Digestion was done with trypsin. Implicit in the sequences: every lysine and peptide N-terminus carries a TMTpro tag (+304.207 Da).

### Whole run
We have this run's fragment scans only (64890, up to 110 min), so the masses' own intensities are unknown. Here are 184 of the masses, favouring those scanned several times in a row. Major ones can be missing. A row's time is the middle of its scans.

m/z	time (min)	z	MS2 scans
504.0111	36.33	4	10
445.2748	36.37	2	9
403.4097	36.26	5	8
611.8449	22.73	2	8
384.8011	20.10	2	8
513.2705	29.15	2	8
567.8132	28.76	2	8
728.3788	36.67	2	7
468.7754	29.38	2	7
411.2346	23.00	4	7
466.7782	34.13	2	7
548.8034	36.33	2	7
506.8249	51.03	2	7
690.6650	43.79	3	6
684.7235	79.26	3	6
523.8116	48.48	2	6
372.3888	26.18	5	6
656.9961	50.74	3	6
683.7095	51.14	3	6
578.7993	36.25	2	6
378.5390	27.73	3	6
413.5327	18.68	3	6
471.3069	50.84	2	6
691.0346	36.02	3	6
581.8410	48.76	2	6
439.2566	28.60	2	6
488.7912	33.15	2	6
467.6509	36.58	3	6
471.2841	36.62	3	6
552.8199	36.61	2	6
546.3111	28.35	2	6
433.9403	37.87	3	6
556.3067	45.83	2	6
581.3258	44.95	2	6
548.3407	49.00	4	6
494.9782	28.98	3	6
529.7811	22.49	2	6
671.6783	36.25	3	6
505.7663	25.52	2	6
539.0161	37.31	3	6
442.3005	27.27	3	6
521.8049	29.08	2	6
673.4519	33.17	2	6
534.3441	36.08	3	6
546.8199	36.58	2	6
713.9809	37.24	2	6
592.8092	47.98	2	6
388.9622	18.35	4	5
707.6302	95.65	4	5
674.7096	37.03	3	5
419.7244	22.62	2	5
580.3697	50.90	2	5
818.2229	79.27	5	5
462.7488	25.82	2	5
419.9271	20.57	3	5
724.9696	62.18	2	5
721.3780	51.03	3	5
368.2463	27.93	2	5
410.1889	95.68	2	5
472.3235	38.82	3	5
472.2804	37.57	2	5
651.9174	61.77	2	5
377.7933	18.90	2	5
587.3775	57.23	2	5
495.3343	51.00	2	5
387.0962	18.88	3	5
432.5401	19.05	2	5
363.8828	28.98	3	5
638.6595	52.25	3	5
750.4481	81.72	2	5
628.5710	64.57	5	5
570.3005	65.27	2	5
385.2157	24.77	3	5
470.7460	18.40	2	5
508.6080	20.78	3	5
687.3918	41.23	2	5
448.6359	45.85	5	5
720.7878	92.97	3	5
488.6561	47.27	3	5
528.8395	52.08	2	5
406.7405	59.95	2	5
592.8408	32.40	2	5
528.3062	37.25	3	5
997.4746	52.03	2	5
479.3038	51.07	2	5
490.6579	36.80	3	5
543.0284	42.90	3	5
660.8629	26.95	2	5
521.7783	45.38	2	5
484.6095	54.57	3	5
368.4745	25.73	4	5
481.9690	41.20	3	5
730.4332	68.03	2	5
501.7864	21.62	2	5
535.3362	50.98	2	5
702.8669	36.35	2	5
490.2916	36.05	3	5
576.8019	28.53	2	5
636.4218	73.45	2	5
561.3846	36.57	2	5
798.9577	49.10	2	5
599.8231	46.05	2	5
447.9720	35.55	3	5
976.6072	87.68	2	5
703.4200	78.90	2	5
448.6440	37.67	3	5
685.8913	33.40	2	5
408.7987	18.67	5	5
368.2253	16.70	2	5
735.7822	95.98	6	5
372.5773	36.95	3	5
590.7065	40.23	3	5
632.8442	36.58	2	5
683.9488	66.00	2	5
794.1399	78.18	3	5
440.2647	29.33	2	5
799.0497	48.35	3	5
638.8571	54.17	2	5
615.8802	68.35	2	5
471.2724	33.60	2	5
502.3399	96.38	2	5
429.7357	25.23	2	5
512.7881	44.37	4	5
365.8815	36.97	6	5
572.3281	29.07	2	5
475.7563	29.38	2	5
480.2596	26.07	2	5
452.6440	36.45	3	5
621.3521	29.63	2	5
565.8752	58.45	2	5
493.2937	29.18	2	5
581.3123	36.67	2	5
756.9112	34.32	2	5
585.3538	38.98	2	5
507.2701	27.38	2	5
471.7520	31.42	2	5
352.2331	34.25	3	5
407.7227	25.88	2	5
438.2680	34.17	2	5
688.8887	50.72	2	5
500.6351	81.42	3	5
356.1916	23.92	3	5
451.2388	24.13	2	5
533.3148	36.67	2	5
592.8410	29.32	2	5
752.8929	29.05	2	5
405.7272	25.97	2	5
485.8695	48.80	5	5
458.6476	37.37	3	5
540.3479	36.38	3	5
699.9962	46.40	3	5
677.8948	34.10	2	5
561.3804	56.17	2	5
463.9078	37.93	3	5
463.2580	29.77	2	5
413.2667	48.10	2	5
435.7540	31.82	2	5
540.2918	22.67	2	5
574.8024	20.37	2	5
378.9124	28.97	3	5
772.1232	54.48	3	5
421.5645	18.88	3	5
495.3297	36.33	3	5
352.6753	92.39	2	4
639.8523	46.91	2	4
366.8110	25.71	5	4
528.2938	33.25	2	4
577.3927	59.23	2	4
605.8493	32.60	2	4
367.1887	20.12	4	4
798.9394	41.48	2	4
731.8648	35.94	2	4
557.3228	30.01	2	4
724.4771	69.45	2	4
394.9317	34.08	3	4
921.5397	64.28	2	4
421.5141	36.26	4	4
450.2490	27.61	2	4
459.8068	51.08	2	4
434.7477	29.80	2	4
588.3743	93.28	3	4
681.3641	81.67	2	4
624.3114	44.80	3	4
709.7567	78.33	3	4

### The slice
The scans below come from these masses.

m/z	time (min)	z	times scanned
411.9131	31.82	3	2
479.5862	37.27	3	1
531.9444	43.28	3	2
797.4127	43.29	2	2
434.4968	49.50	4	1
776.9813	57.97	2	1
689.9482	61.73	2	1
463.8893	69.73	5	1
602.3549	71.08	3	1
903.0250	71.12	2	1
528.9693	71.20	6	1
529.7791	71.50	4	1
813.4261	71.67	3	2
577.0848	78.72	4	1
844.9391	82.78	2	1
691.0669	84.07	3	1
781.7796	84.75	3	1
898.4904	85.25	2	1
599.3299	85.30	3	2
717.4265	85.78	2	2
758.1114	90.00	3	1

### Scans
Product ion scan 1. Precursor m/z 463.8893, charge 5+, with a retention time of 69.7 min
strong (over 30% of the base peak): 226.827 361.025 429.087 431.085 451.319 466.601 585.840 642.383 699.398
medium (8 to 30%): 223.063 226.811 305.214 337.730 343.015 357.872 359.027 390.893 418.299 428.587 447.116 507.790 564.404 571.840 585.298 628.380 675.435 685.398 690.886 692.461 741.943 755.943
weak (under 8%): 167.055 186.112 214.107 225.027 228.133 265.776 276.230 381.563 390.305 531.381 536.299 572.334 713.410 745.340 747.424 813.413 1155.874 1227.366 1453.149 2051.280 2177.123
Assignment: RRPANDGVINLIQIK [almost certain]
Identified fragments: b10++ = 699.398 | y1 = 451.319 | b10+++ = 466.601 | b8++ = 585.840 | b9++ = 642.383 | y2 = 564.404 | b8+++ = 390.893 | b10-NH3++ = 690.886 | y3 = 692.461 | b6++ = 507.790 | b9+++ = 428.587 | cleaved tag = 305.214 | b11++ = 755.943 | y3-NH3 = 675.435 | b7+++ = 357.872 | b7++ = 536.299 | b11-NH3++ = 747.424 | internal IN = 228.133

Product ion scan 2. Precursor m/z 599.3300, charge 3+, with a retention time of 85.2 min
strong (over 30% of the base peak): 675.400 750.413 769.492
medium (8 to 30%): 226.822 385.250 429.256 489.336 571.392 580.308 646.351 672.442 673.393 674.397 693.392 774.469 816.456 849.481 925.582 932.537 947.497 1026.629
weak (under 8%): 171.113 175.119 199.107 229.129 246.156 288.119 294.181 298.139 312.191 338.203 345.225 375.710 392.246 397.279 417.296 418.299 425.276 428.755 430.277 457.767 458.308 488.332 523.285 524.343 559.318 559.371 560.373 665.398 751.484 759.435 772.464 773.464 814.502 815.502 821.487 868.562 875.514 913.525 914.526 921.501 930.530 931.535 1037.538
Assignment: SMGLGVMGISEALAR [almost certain]
Identified fragments: b5 = 750.413 | y8 = 816.456 | y6 = 646.351 | b3 = 580.308 | b6 = 849.481 | y9 = 947.497 | b4 = 693.392 | y1 = 175.119 | y4 = 430.277 | y7 = 759.435 | y5 = 559.318 | a6 = 821.487 | internal SEA = 288.119 | b8 = 1037.538 | a4 = 665.398 | y2 = 246.156 | b1 = 392.246 | y2-NH3 = 229.129 | b2 = 523.285

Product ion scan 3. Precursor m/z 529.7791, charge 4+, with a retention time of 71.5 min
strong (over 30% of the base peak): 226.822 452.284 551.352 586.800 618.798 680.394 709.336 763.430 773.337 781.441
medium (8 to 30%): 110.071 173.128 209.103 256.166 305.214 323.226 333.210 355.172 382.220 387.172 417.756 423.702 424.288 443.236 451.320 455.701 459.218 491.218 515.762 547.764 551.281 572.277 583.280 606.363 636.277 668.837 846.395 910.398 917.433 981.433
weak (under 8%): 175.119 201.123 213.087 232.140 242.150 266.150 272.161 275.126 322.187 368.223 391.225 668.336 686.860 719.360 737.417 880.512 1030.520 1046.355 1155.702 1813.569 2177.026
Assignment: FVETVAALAHHEGM[Oxidation]GAR [almost certain]
Identified fragments: b1 = 452.284 | b2 = 551.352 | b3 = 680.394 | y7-CH4SO = 709.336 | b4 = 781.441 | b4-H2O = 763.430 | y12++ = 618.798 | y12-CH4SO++ = 586.800 | y7 = 773.337 | y6-CH4SO = 572.277 | y8-CH4SO++ = 423.702 | y8-CH4SO = 846.395 | y9++ = 491.218 | y8++ = 455.701 | y11++ = 583.280 | y9-CH4SO++ = 459.218 | y9-CH4SO = 917.433 | y11-CH4SO++ = 551.281 | y5-CH4SO = 443.236 | a1 = 424.288 | y6 = 636.277 | imm(H) = 110.071 | y10-CH4SO++ = 515.762 | y7++ = 387.172 | y7-CH4SO++ = 355.172 | y10++ = 547.764 | internal AAL = 256.166 | cleaved tag = 305.214 | internal TV-CO = 173.128 | y9 = 981.433 | y8 = 910.398 | y13++ isotope = 668.837 | internal AH = 209.103 | y1 = 175.119 | internal VAA = 242.150 | internal TV = 201.123 | y13++ = 668.336 | b5 = 880.512 | y10-CH4SO = 1030.520 | internal LAH = 322.187 | internal TVA = 272.161 | internal HH = 275.126

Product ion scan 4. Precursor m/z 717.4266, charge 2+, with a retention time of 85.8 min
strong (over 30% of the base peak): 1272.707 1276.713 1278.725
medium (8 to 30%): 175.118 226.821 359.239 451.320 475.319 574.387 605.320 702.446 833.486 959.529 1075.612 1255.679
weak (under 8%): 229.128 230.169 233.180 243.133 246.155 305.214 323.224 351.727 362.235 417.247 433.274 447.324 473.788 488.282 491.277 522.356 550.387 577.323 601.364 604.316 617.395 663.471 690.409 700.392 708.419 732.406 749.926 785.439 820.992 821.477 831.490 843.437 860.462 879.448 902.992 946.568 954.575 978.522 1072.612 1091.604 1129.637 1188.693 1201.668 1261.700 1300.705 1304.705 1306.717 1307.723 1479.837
Assignment: GLVQMIELAR [almost certain]
Identified fragments: b4 = 702.446 | b5 = 833.486 | y3 = 359.239 | b2 = 475.319 | y1 = 175.118 | b7 = 1075.612 | b3 = 574.387 | y8 = 959.529 | b1 = 362.235 | b6 = 946.568 | y7 = 860.462 | y9 = 1072.612 | b8 = 1188.693 | cleaved tag = 305.214 | y2-NH3 = 229.128 | y4 = 488.282 | y5 = 601.364 | y6 = 732.406 | y2 = 246.155 | a2 = 447.324 | prec-H2O++ = 708.419 | y7-NH3 = 843.437

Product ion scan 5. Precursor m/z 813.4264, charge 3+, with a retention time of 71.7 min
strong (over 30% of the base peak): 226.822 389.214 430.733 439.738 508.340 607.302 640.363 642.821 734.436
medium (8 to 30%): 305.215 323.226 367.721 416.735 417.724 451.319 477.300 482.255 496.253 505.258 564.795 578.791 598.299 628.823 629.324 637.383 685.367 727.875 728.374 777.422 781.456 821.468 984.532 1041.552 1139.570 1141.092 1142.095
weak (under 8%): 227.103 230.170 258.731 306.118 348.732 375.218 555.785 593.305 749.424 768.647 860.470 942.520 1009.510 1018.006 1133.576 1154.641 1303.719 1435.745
Assignment: TAYHTMFGAIGYSPEGK [almost certain]
Identified fragments: b8++ = 607.302 | b5++ = 439.738 | b9++ = 642.821 | y4 = 734.436 | b5-H2O++ = 430.733 | b4++ = 389.214 | b3 = 640.363 | y2 = 508.340 | b6++ = 505.258 | y5 = 821.468 | y7 = 1041.552 | b6-H2O++ = 496.253 | b7++ = 578.791 | b4 = 777.422 | y4++ = 367.721 | y3 = 637.383 | y1 = 451.319 | b2 = 477.300 | b8-H2O++ = 598.299 | b11++ isotope = 728.374 | b11++ = 727.875 | cleaved tag = 305.215 | y6 = 984.532 | y8 = 1154.641 | b6 = 1009.510 | a4 = 749.424 | internal PE = 227.103

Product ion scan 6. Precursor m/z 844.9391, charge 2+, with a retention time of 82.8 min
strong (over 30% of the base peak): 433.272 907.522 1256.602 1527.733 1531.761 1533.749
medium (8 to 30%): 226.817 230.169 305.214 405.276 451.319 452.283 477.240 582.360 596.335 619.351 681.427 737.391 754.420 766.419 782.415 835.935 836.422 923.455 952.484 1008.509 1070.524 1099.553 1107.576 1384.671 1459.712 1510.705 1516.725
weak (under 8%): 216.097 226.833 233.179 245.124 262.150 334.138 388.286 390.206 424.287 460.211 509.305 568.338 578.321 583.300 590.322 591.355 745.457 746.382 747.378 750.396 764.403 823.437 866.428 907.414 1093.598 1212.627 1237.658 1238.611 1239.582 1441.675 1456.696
Assignment: QWFGEFISQSR [almost certain]
Identified fragments: b1 = 433.272 | y10 = 1256.602 | b5 = 952.484 | y9 = 1070.524 | y6 = 737.391 | y8 = 923.455 | b6 = 1099.553 | cleaved tag = 305.214 | b2 = 619.351 | b3 = 766.419 | a1 = 405.276 | y4 = 477.240 | prec-H2O++ = 835.935 | prec-NH3++ = 836.422 | b7 = 1212.627 | y2-NH3 = 245.124 | b4 = 823.437 | a2 = 591.355 | y4-NH3 = 460.211 | internal FGE = 334.138 | y3 = 390.206 | y7 = 866.428 | y5 = 590.322 | y10-NH3 = 1239.582 | y2 = 262.150

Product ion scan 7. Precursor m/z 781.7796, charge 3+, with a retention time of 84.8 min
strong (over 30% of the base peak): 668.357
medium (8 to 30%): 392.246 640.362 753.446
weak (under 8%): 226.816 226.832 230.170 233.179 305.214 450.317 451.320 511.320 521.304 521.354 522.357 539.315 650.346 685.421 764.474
Assignment: VGTLSVSQMQMIEIAK [about even]
Identified fragments: y2 = 522.357 | y1 = 451.320 | cleaved tag = 305.214 | y4 = 764.474

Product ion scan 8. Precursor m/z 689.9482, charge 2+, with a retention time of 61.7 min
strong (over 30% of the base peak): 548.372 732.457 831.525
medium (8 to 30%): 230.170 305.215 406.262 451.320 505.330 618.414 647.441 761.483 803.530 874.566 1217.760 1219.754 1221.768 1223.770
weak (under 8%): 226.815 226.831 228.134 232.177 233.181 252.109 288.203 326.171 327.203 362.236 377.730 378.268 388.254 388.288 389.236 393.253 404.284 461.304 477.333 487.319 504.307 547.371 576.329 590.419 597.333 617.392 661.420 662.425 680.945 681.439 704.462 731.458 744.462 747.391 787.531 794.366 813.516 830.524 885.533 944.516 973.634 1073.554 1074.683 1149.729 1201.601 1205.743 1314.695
Assignment: TVLNVPK [almost certain]
Identified fragments: y2 = 548.372 | b4 = 732.457 | b5 = 831.525 | b1 = 406.262 | b3 = 618.414 | b2 = 505.330 | y4 = 761.483 | y3 = 647.441 | y5 = 874.566 | a5 = 803.530 | y1 = 451.320 | cleaved tag = 305.215 | y6 = 973.634 | a2 = 477.333 | prec-NH3++ = 681.439 | a4 = 704.462 | y6++ = 487.319 | a3 = 590.419 | a1 = 378.268 | internal VLN = 327.203 | prec-H2O++ = 680.945 | internal LN = 228.134 | b5-H2O = 813.516 | y4-NH3 = 744.462
Probably co-isolated: AAGLHLQESIAEQGALR [z=3] - y2 = 288.203 | b3 = 504.307 | b4 = 617.392 | y9 = 944.516 | y10 = 1073.554 | y12 = 1314.695

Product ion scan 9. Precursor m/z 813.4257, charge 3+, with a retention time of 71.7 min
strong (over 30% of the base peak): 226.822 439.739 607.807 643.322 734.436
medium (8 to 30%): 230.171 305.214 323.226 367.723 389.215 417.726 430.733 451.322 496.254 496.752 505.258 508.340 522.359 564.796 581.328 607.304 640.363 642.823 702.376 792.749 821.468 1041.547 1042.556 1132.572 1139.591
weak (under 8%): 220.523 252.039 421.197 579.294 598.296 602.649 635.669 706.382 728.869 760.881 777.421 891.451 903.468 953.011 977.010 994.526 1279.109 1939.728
Same precursor as scan 5 and at about the same time. Recurring here: that scan's b8++, b9++, y1, y2, y4, y4++, y5 and y7.
Assignment: TAYHTMFGAIGYSPEGK [almost certain]
Identified fragments: b5++ = 439.739 | y4 = 734.436 | b8++ = 607.304 | b3 = 640.363 | b9++ = 642.823 | b4++ = 389.215 | y2 = 508.340 | y1 = 451.322 | b6++ = 505.258 | b5-H2O++ = 430.733 | b6-H2O++ isotope = 496.752 | y4++ = 367.723 | y5 = 821.468 | b6-H2O++ = 496.254 | y7 isotope = 1042.556 | cleaved tag = 305.214 | y7 = 1041.547 | b8-H2O++ = 598.296 | y14-NH3++ = 891.451 | b4 = 777.421 | y11-H2O++ = 706.382

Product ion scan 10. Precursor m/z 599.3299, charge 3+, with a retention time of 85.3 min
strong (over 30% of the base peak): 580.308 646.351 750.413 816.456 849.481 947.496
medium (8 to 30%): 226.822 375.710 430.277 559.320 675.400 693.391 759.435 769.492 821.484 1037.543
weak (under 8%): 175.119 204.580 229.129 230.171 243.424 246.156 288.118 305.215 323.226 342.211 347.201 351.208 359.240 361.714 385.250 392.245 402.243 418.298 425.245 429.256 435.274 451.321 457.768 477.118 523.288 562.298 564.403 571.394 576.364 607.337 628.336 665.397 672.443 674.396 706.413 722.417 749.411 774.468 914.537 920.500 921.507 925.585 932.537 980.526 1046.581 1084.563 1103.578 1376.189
Same precursor as scan 2 and at about the same time. Shared peaks include scan 2's y1, y2, y4, y5, y6, y7, y8 and y9.
Assignment: SMGLGVMGISEALAR [almost certain]
Identified fragments: b5 = 750.413 | y8 = 816.456 | y6 = 646.351 | y9 = 947.496 | b3 = 580.308 | b6 = 849.481 | b4 = 693.391 | y4 = 430.277 | y7 = 759.435 | y5 = 559.320 | b8 = 1037.543 | a6 = 821.484 | y1 = 175.119 | a4 = 665.397 | b2 = 523.288 | internal SEA = 288.118 | y3 = 359.240 | b1 = 392.245 | y2 = 246.156 | cleaved tag = 305.215 | y11 = 1103.578 | b3-H2O = 562.298 | b7 = 980.526 | a5 = 722.417 | y3-NH3 = 342.211 | y2-NH3 = 229.129 | y6-H2O = 628.336

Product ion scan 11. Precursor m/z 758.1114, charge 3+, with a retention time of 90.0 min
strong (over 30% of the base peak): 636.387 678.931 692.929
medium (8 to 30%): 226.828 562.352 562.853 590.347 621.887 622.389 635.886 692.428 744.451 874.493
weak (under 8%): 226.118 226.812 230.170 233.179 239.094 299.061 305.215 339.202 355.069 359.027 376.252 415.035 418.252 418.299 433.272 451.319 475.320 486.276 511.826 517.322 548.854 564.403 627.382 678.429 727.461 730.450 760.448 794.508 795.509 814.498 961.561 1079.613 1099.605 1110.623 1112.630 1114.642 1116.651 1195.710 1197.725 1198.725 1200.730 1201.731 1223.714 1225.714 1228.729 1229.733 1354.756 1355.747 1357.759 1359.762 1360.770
Assignment: QVDINPQIVFSYIK [highly likely]
Identified fragments: b5 = 874.493 | y1 = 451.319 | y2 = 564.403 | cleaved tag = 305.215 | b4 = 760.448 | y4 = 814.498 | b7 = 1099.605 | y3 = 727.461 | b1 = 433.272 | y5 = 961.561

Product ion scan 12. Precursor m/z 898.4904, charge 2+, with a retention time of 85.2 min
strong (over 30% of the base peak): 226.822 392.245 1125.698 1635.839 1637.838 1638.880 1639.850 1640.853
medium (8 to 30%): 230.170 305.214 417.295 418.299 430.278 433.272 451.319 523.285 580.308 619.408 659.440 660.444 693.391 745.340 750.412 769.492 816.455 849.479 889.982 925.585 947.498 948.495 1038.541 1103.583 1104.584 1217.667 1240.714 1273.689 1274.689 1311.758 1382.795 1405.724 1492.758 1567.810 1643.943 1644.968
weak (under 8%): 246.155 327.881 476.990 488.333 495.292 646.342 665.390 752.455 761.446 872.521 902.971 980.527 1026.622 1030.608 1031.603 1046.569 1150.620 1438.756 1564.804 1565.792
The same neutral mass as scan 10, at another charge and at about the same time. The peaks in common include scan 10's b6, b7, y2, y4, y6, y8, y9 and y11.
Assignment: SMGLGVMGISEALAR [almost certain]
Identified fragments: b1 = 392.245 | y4 = 430.278 | b6 = 849.479 | y11 isotope = 1104.584 | y11 = 1103.583 | prec-NH3++ = 889.982 | b3 = 580.308 | y8 = 816.455 | y9 isotope = 948.495 | y9 = 947.498 | cleaved tag = 305.214 | b4 = 693.391 | b2 = 523.285 | y13 = 1273.689 | b5 = 750.412 | b7 = 980.527 | y2 = 246.155 | a2 = 495.292 | y10 = 1046.569 | b9 = 1150.620 | y6 = 646.342

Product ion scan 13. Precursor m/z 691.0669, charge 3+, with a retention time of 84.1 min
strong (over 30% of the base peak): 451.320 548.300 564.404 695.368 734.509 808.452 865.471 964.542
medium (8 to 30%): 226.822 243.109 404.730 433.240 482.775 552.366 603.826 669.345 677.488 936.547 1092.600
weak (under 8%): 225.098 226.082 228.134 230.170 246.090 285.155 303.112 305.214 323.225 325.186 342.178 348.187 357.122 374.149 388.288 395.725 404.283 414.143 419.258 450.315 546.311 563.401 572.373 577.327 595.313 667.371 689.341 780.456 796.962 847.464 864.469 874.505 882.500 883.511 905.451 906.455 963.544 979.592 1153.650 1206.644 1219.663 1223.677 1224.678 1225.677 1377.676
Assignment: NEFLGVQNMGLIK [almost certain]
Identified fragments: y1 = 451.320 | b5 = 865.471 | y2 = 564.404 | y4 = 734.509 | b6 = 964.542 | b3 = 695.368 | b4 = 808.452 | b2 = 548.300 | y3 = 677.488 | internal QN = 243.109 | a6 = 936.547 | b7 = 1092.600 | a3 = 667.371 | y6 = 979.592 | cleaved tag = 305.214 | internal NM = 246.090 | internal NMG = 303.112 | b1 = 419.258 | a4 = 780.456 | b8 = 1206.644 | internal GVQ = 285.155 | internal VQ = 228.134 | internal QNM = 374.149 | b5-H2O = 847.464 | b10-NH3 = 1377.676 | internal VQN = 342.178

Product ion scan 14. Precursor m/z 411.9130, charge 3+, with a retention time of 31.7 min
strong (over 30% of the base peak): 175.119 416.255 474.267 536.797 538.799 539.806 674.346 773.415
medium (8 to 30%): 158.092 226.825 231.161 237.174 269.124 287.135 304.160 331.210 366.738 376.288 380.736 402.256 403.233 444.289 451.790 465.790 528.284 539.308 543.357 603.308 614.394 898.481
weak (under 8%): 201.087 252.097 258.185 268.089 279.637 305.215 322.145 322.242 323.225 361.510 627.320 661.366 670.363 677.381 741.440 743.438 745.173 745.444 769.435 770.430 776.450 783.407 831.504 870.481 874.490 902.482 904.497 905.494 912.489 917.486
Assignment: RVAEAVER [almost certain]
Identified fragments: y1 = 175.119 | y7 = 773.415 | y4 = 474.267 | y6 = 674.346 | b5++ = 416.255 | y5 = 603.308 | b4++ = 380.736 | b2-NH3 = 543.357 | y1-NH3 = 158.092 | b6++ = 465.790 | b3-NH3 = 614.394 | b1++ = 231.161 | y3 = 403.233 | y2-NH3 = 287.135 | y2 = 304.160 | cleaved tag = 305.215 | b5 = 831.504 | internal AE = 201.087 | b4-NH3 = 743.438

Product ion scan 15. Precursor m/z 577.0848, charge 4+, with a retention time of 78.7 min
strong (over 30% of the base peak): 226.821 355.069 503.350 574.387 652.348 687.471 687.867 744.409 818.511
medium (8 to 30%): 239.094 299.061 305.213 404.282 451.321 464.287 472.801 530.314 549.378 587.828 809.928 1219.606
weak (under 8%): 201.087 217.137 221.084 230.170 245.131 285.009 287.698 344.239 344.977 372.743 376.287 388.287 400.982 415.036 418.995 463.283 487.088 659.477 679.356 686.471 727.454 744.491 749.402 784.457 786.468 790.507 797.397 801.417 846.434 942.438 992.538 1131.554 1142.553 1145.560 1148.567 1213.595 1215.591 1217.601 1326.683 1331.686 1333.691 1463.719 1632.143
Assignment: VVALMLAEDDSIHRK [almost certain]
Identified fragments: b3 = 574.387 | b4 = 687.471 | y9++ = 687.867 | y10++ = 744.409 | b5 = 818.511 | b2 = 503.350 | y8++ = 652.348 | y5++ = 472.801 | b1 = 404.282 | y7++ = 587.828 | y6++ = 530.314 | y11++ = 809.928 | y5-NH3++ = 464.287 | y1 = 451.321 | cleaved tag = 305.213 | a1 = 376.287 | a4 = 659.477 | internal LM-CO = 217.137 | y9-NH3++ = 679.356 | internal LM = 245.131 | y3-NH3 = 727.454 | y3++ = 372.743 | y11-NH3++ = 801.417 | internal AE = 201.087

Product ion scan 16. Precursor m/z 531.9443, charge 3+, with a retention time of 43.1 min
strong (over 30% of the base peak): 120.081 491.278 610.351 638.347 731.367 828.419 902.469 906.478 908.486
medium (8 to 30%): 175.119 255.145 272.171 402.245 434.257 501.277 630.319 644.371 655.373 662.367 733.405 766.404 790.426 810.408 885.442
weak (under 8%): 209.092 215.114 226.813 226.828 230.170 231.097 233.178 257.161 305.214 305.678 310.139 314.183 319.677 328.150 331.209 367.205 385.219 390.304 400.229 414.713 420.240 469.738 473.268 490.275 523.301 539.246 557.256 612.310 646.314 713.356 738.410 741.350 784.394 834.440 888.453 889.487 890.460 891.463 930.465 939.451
Assignment: EGFQPTETQPR [almost certain]
Identified fragments: b2 = 491.278 | y7 = 828.419 | b3 = 638.347 | imm(F) = 120.081 | a3 = 610.351 | y6 = 731.367 | y4 = 501.277 | y5 = 630.319 | b1 = 434.257 | y7-H2O = 810.408 | b4 = 766.404 | y1 = 175.119 | y2 = 272.171 | y2-NH3 = 255.145 | y7++ = 414.713 | y8-NH3 = 939.451 | a4 = 738.410 | y8-H2O++ = 469.738 | y3 = 400.229 | y5-H2O = 612.310 | cleaved tag = 305.214 | internal PTE-H2O = 310.139 | b2-H2O = 473.268 | y6-H2O = 713.356 | internal PTETQ = 557.256 | internal PTE = 328.150 | internal TE = 231.097

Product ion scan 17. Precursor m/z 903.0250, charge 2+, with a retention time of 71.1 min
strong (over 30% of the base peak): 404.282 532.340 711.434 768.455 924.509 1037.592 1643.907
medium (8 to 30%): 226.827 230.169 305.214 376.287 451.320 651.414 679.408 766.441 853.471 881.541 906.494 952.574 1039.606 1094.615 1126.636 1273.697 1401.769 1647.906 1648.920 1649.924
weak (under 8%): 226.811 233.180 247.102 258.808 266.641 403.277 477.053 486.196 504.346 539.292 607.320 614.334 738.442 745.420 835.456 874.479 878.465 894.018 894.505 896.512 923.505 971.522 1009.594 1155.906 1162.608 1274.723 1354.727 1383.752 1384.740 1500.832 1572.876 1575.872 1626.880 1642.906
Assignment: VQFSSAIGPYK [almost certain]
Identified fragments: y4 = 768.455 | b1 = 404.282 | b6 = 924.509 | b7 = 1037.592 | y3 = 711.434 | b2 = 532.340 | y5 = 881.541 | y1 = 451.320 | b3 = 679.408 | b5 = 853.471 | a1 = 376.287 | b8 = 1094.615 | b4 = 766.441 | cleaved tag = 305.214 | y6 = 952.574 | y9 = 1273.697 | b6-H2O = 906.494 | y8 = 1126.636 | y7 = 1039.606 | a3 = 651.414 | y10 = 1401.769 | b5-H2O = 835.456 | a6 = 896.512 | a7 = 1009.594 | prec-H2O++ = 894.018 | y10-NH3 = 1384.740 | b10 = 1354.727 | prec-NH3++ = 894.505 | a4 = 738.442 | y10-H2O = 1383.752 | a2 = 504.346

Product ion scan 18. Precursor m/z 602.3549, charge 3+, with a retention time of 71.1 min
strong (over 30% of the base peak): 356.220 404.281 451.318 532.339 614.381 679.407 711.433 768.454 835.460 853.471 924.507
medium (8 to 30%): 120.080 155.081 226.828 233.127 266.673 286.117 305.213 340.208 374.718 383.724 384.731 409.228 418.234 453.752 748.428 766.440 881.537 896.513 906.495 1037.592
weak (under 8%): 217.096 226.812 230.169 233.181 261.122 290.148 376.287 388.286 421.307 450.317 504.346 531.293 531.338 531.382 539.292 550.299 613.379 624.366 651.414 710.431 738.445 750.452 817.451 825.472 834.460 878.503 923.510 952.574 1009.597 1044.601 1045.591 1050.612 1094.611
Same neutral mass as scan 17, at another charge and at about the same time. The peaks in common include scan 17's b6, b7, b8, y1, y3, y4, y5 and y6.
Assignment: VQFSSAIGPYK [almost certain]
Identified fragments: b2 = 532.339 | y1 = 451.318 | y2 = 614.381 | y4 = 768.454 | y3 = 711.433 | b6 = 924.507 | y3++ = 356.220 | b5-H2O = 835.460 | b1 = 404.281 | b3 = 679.407 | b5 = 853.471 | imm(F) = 120.080 | b6-H2O = 906.495 | b4 = 766.440 | y4++ = 384.731 | internal GP = 155.081 | a6 = 896.513 | internal PY-CO = 233.127 | b4-H2O = 748.428 | b7 = 1037.592 | cleaved tag = 305.213 | y5 = 881.537 | b8 = 1094.611 | a1 = 376.287 | a3 = 651.414 | a5 = 825.472 | internal PY = 261.122 | a7 = 1009.597 | a2 = 504.346 | a4 = 738.445 | y6 = 952.574

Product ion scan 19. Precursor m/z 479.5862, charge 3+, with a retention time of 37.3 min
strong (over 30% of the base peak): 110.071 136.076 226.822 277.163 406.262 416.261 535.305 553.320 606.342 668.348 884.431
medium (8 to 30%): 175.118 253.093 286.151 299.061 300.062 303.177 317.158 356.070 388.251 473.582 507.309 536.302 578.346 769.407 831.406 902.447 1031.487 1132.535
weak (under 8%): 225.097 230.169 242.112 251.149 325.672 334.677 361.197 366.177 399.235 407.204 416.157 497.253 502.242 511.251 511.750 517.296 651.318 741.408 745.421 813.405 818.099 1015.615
Assignment: TEAYDHLQR [almost certain]
Identified fragments: y4 = 553.320 | b2 = 535.305 | b3 = 606.342 | y3 = 416.261 | imm(Y) = 136.076 | y5 = 668.348 | imm(H) = 110.071 | b5 = 884.431 | y4++ = 277.163 | b1 = 406.262 | y6 = 831.406 | y2 = 303.177 | y1 = 175.118 | y7 = 902.447 | y8 = 1031.487 | a3 = 578.346 | internal DH = 253.093 | y2-NH3 = 286.151 | b4 = 769.407 | a2 = 507.309 | prec-H2O+++ = 473.582 | internal HL = 251.149 | y3-NH3 = 399.235 | internal DHL = 366.177 | b2-H2O = 517.296 | y5++ = 334.677 | y5-H2O++ = 325.672 | b6++ isotope = 511.750 | internal DH-CO = 225.097 | internal YDH = 416.157 | b6++ = 511.251 | y5-NH3 = 651.318 | y6-H2O++ = 407.204 | y6-H2O = 813.405 | a4 = 741.408 | b6-H2O++ = 502.242

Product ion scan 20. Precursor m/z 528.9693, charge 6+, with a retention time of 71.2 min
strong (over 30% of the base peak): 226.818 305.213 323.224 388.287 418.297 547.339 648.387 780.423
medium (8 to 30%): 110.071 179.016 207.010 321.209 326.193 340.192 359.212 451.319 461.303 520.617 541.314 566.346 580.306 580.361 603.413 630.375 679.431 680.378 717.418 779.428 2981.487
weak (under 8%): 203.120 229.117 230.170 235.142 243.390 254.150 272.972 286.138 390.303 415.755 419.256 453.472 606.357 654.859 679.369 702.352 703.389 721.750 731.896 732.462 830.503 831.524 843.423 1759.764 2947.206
Assignment: IETMVEGIKPGPHGFHIHEK [almost certain]
Identified fragments: b3 = 648.387 | y11++ = 780.423 | b1 = 418.297 | cleaved tag = 305.213 | b2 = 547.339 | y1 = 451.319 | y3++ = 359.212 | y3 = 717.418 | y2 = 580.361 | b3-H2O = 630.375 | imm(H) = 110.071 | b4 = 779.428 | y11+++ = 520.617 | internal GIK = 603.413 | a1 = 390.303 | internal VE = 229.117 | y8++ = 654.859 | y10++ = 731.896 | internal VEG = 286.138 | y4 = 830.503 | y9++ = 703.389 | y4++ = 415.755

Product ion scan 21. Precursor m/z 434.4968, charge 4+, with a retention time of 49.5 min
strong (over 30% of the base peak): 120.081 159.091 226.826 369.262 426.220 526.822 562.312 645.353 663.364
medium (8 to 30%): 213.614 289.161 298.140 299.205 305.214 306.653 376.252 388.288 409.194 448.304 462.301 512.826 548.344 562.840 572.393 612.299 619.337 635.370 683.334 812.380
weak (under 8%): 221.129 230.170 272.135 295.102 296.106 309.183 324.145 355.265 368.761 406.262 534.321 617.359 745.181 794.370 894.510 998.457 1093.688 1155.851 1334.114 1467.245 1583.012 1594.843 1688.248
Assignment: KWEAWHNR [almost certain]
Identified fragments: y3 = 426.220 | imm(W) = 159.091 | b3++ = 526.822 | b1++ = 369.262 | b2++ = 462.301 | y4 = 612.299 | y5 = 683.334 | y2 = 289.161 | cleaved tag = 305.214 | y3++ = 213.614 | y3-NH3 = 409.194 | y6 = 812.380 | y4-NH3++ = 298.140 | y4++ = 306.653 | y2-NH3 = 272.135 | y7 = 998.457 | y6-H2O = 794.370

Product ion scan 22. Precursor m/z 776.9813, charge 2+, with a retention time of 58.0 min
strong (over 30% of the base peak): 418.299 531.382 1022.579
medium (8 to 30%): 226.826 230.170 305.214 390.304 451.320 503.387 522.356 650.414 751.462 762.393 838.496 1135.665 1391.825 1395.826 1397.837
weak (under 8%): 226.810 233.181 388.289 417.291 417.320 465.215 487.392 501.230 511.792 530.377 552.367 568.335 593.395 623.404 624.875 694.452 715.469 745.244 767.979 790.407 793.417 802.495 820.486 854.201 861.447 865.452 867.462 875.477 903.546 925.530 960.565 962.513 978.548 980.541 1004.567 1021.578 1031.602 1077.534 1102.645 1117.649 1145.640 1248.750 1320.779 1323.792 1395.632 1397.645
Assignment: IIPSSTGAAK [almost certain]
Identified fragments: y8 = 1022.579 | b1 = 418.299 | b2 = 531.382 | y1 = 451.320 | a1 = 390.304 | y9 = 1135.665 | y2 = 522.356 | cleaved tag = 305.214 | y4 = 650.414 | y5 = 751.462 | y6 = 838.496 | a2 = 503.387 | y8-H2O = 1004.567 | y7 = 925.530 | b8 = 1031.602 | b4 = 715.469 | b9 = 1102.645 | y8++ = 511.792 | y3 = 593.395 | y9++ = 568.335 | prec-H2O++ = 767.979 | internal PSSTGA = 501.230 | b7 = 960.565 | b6 = 903.546 | b5 = 802.495 | y9-H2O = 1117.649 | y6-H2O = 820.486

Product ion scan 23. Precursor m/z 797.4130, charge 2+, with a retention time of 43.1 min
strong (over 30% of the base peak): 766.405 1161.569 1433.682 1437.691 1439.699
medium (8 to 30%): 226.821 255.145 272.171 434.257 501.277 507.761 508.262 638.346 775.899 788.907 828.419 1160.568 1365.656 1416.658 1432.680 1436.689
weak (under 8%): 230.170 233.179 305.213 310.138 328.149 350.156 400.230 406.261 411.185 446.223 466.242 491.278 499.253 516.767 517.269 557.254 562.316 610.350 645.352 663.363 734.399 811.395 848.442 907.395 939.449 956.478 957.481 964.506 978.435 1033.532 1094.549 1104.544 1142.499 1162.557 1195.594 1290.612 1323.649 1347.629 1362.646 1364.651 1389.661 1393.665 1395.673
Same neutral mass as scan 16, at another charge and at about the same time. The peaks in common include scan 16's b1, b2, b3, b4, y2, y3, y4 and y7.
Assignment: EGFQPTETQPR [almost certain]
Identified fragments: b4 = 766.405 | y4 = 501.277 | y7 = 828.419 | b1 = 434.257 | y2-NH3 = 255.145 | y10 = 1160.568 | y2 = 272.171 | b3 = 638.346 | b2 = 491.278 | a3 = 610.350 | a1 = 406.261 | y3 = 400.230 | y8 = 956.478 | internal PTETQ = 557.254 | cleaved tag = 305.213 | y8-NH3 = 939.449 | y7-NH3 = 811.395 | internal PTE-H2O = 310.138 | b6 = 964.506 | internal PTE = 328.149

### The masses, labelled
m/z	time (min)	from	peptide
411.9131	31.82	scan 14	RVAEAVER
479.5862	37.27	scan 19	TEAYDHLQR
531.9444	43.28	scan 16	EGFQPTETQPR
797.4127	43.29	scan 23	EGFQPTETQPR
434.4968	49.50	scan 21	KWEAWHNR
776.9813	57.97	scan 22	IIPSSTGAAK
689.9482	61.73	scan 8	TVLNVPK
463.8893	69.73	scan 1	RRPANDGVINLIQIK
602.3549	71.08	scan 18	VQFSSAIGPYK
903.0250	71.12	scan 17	VQFSSAIGPYK
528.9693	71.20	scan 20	IETMVEGIKPGPHGFHIHEK
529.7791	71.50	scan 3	FVETVAALAHHEGM[Oxidation]GAR
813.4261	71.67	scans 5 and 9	TAYHTMFGAIGYSPEGK
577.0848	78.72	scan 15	VVALMLAEDDSIHRK
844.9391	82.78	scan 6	QWFGEFISQSR
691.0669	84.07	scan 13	NEFLGVQNMGLIK
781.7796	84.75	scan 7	VGTLSVSQMQMIEIAK (uncertain)
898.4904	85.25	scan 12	SMGLGVMGISEALAR
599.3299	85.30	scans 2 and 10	SMGLGVMGISEALAR
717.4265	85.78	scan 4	GLVQMIELAR
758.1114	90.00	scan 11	QVDINPQIVFSYIK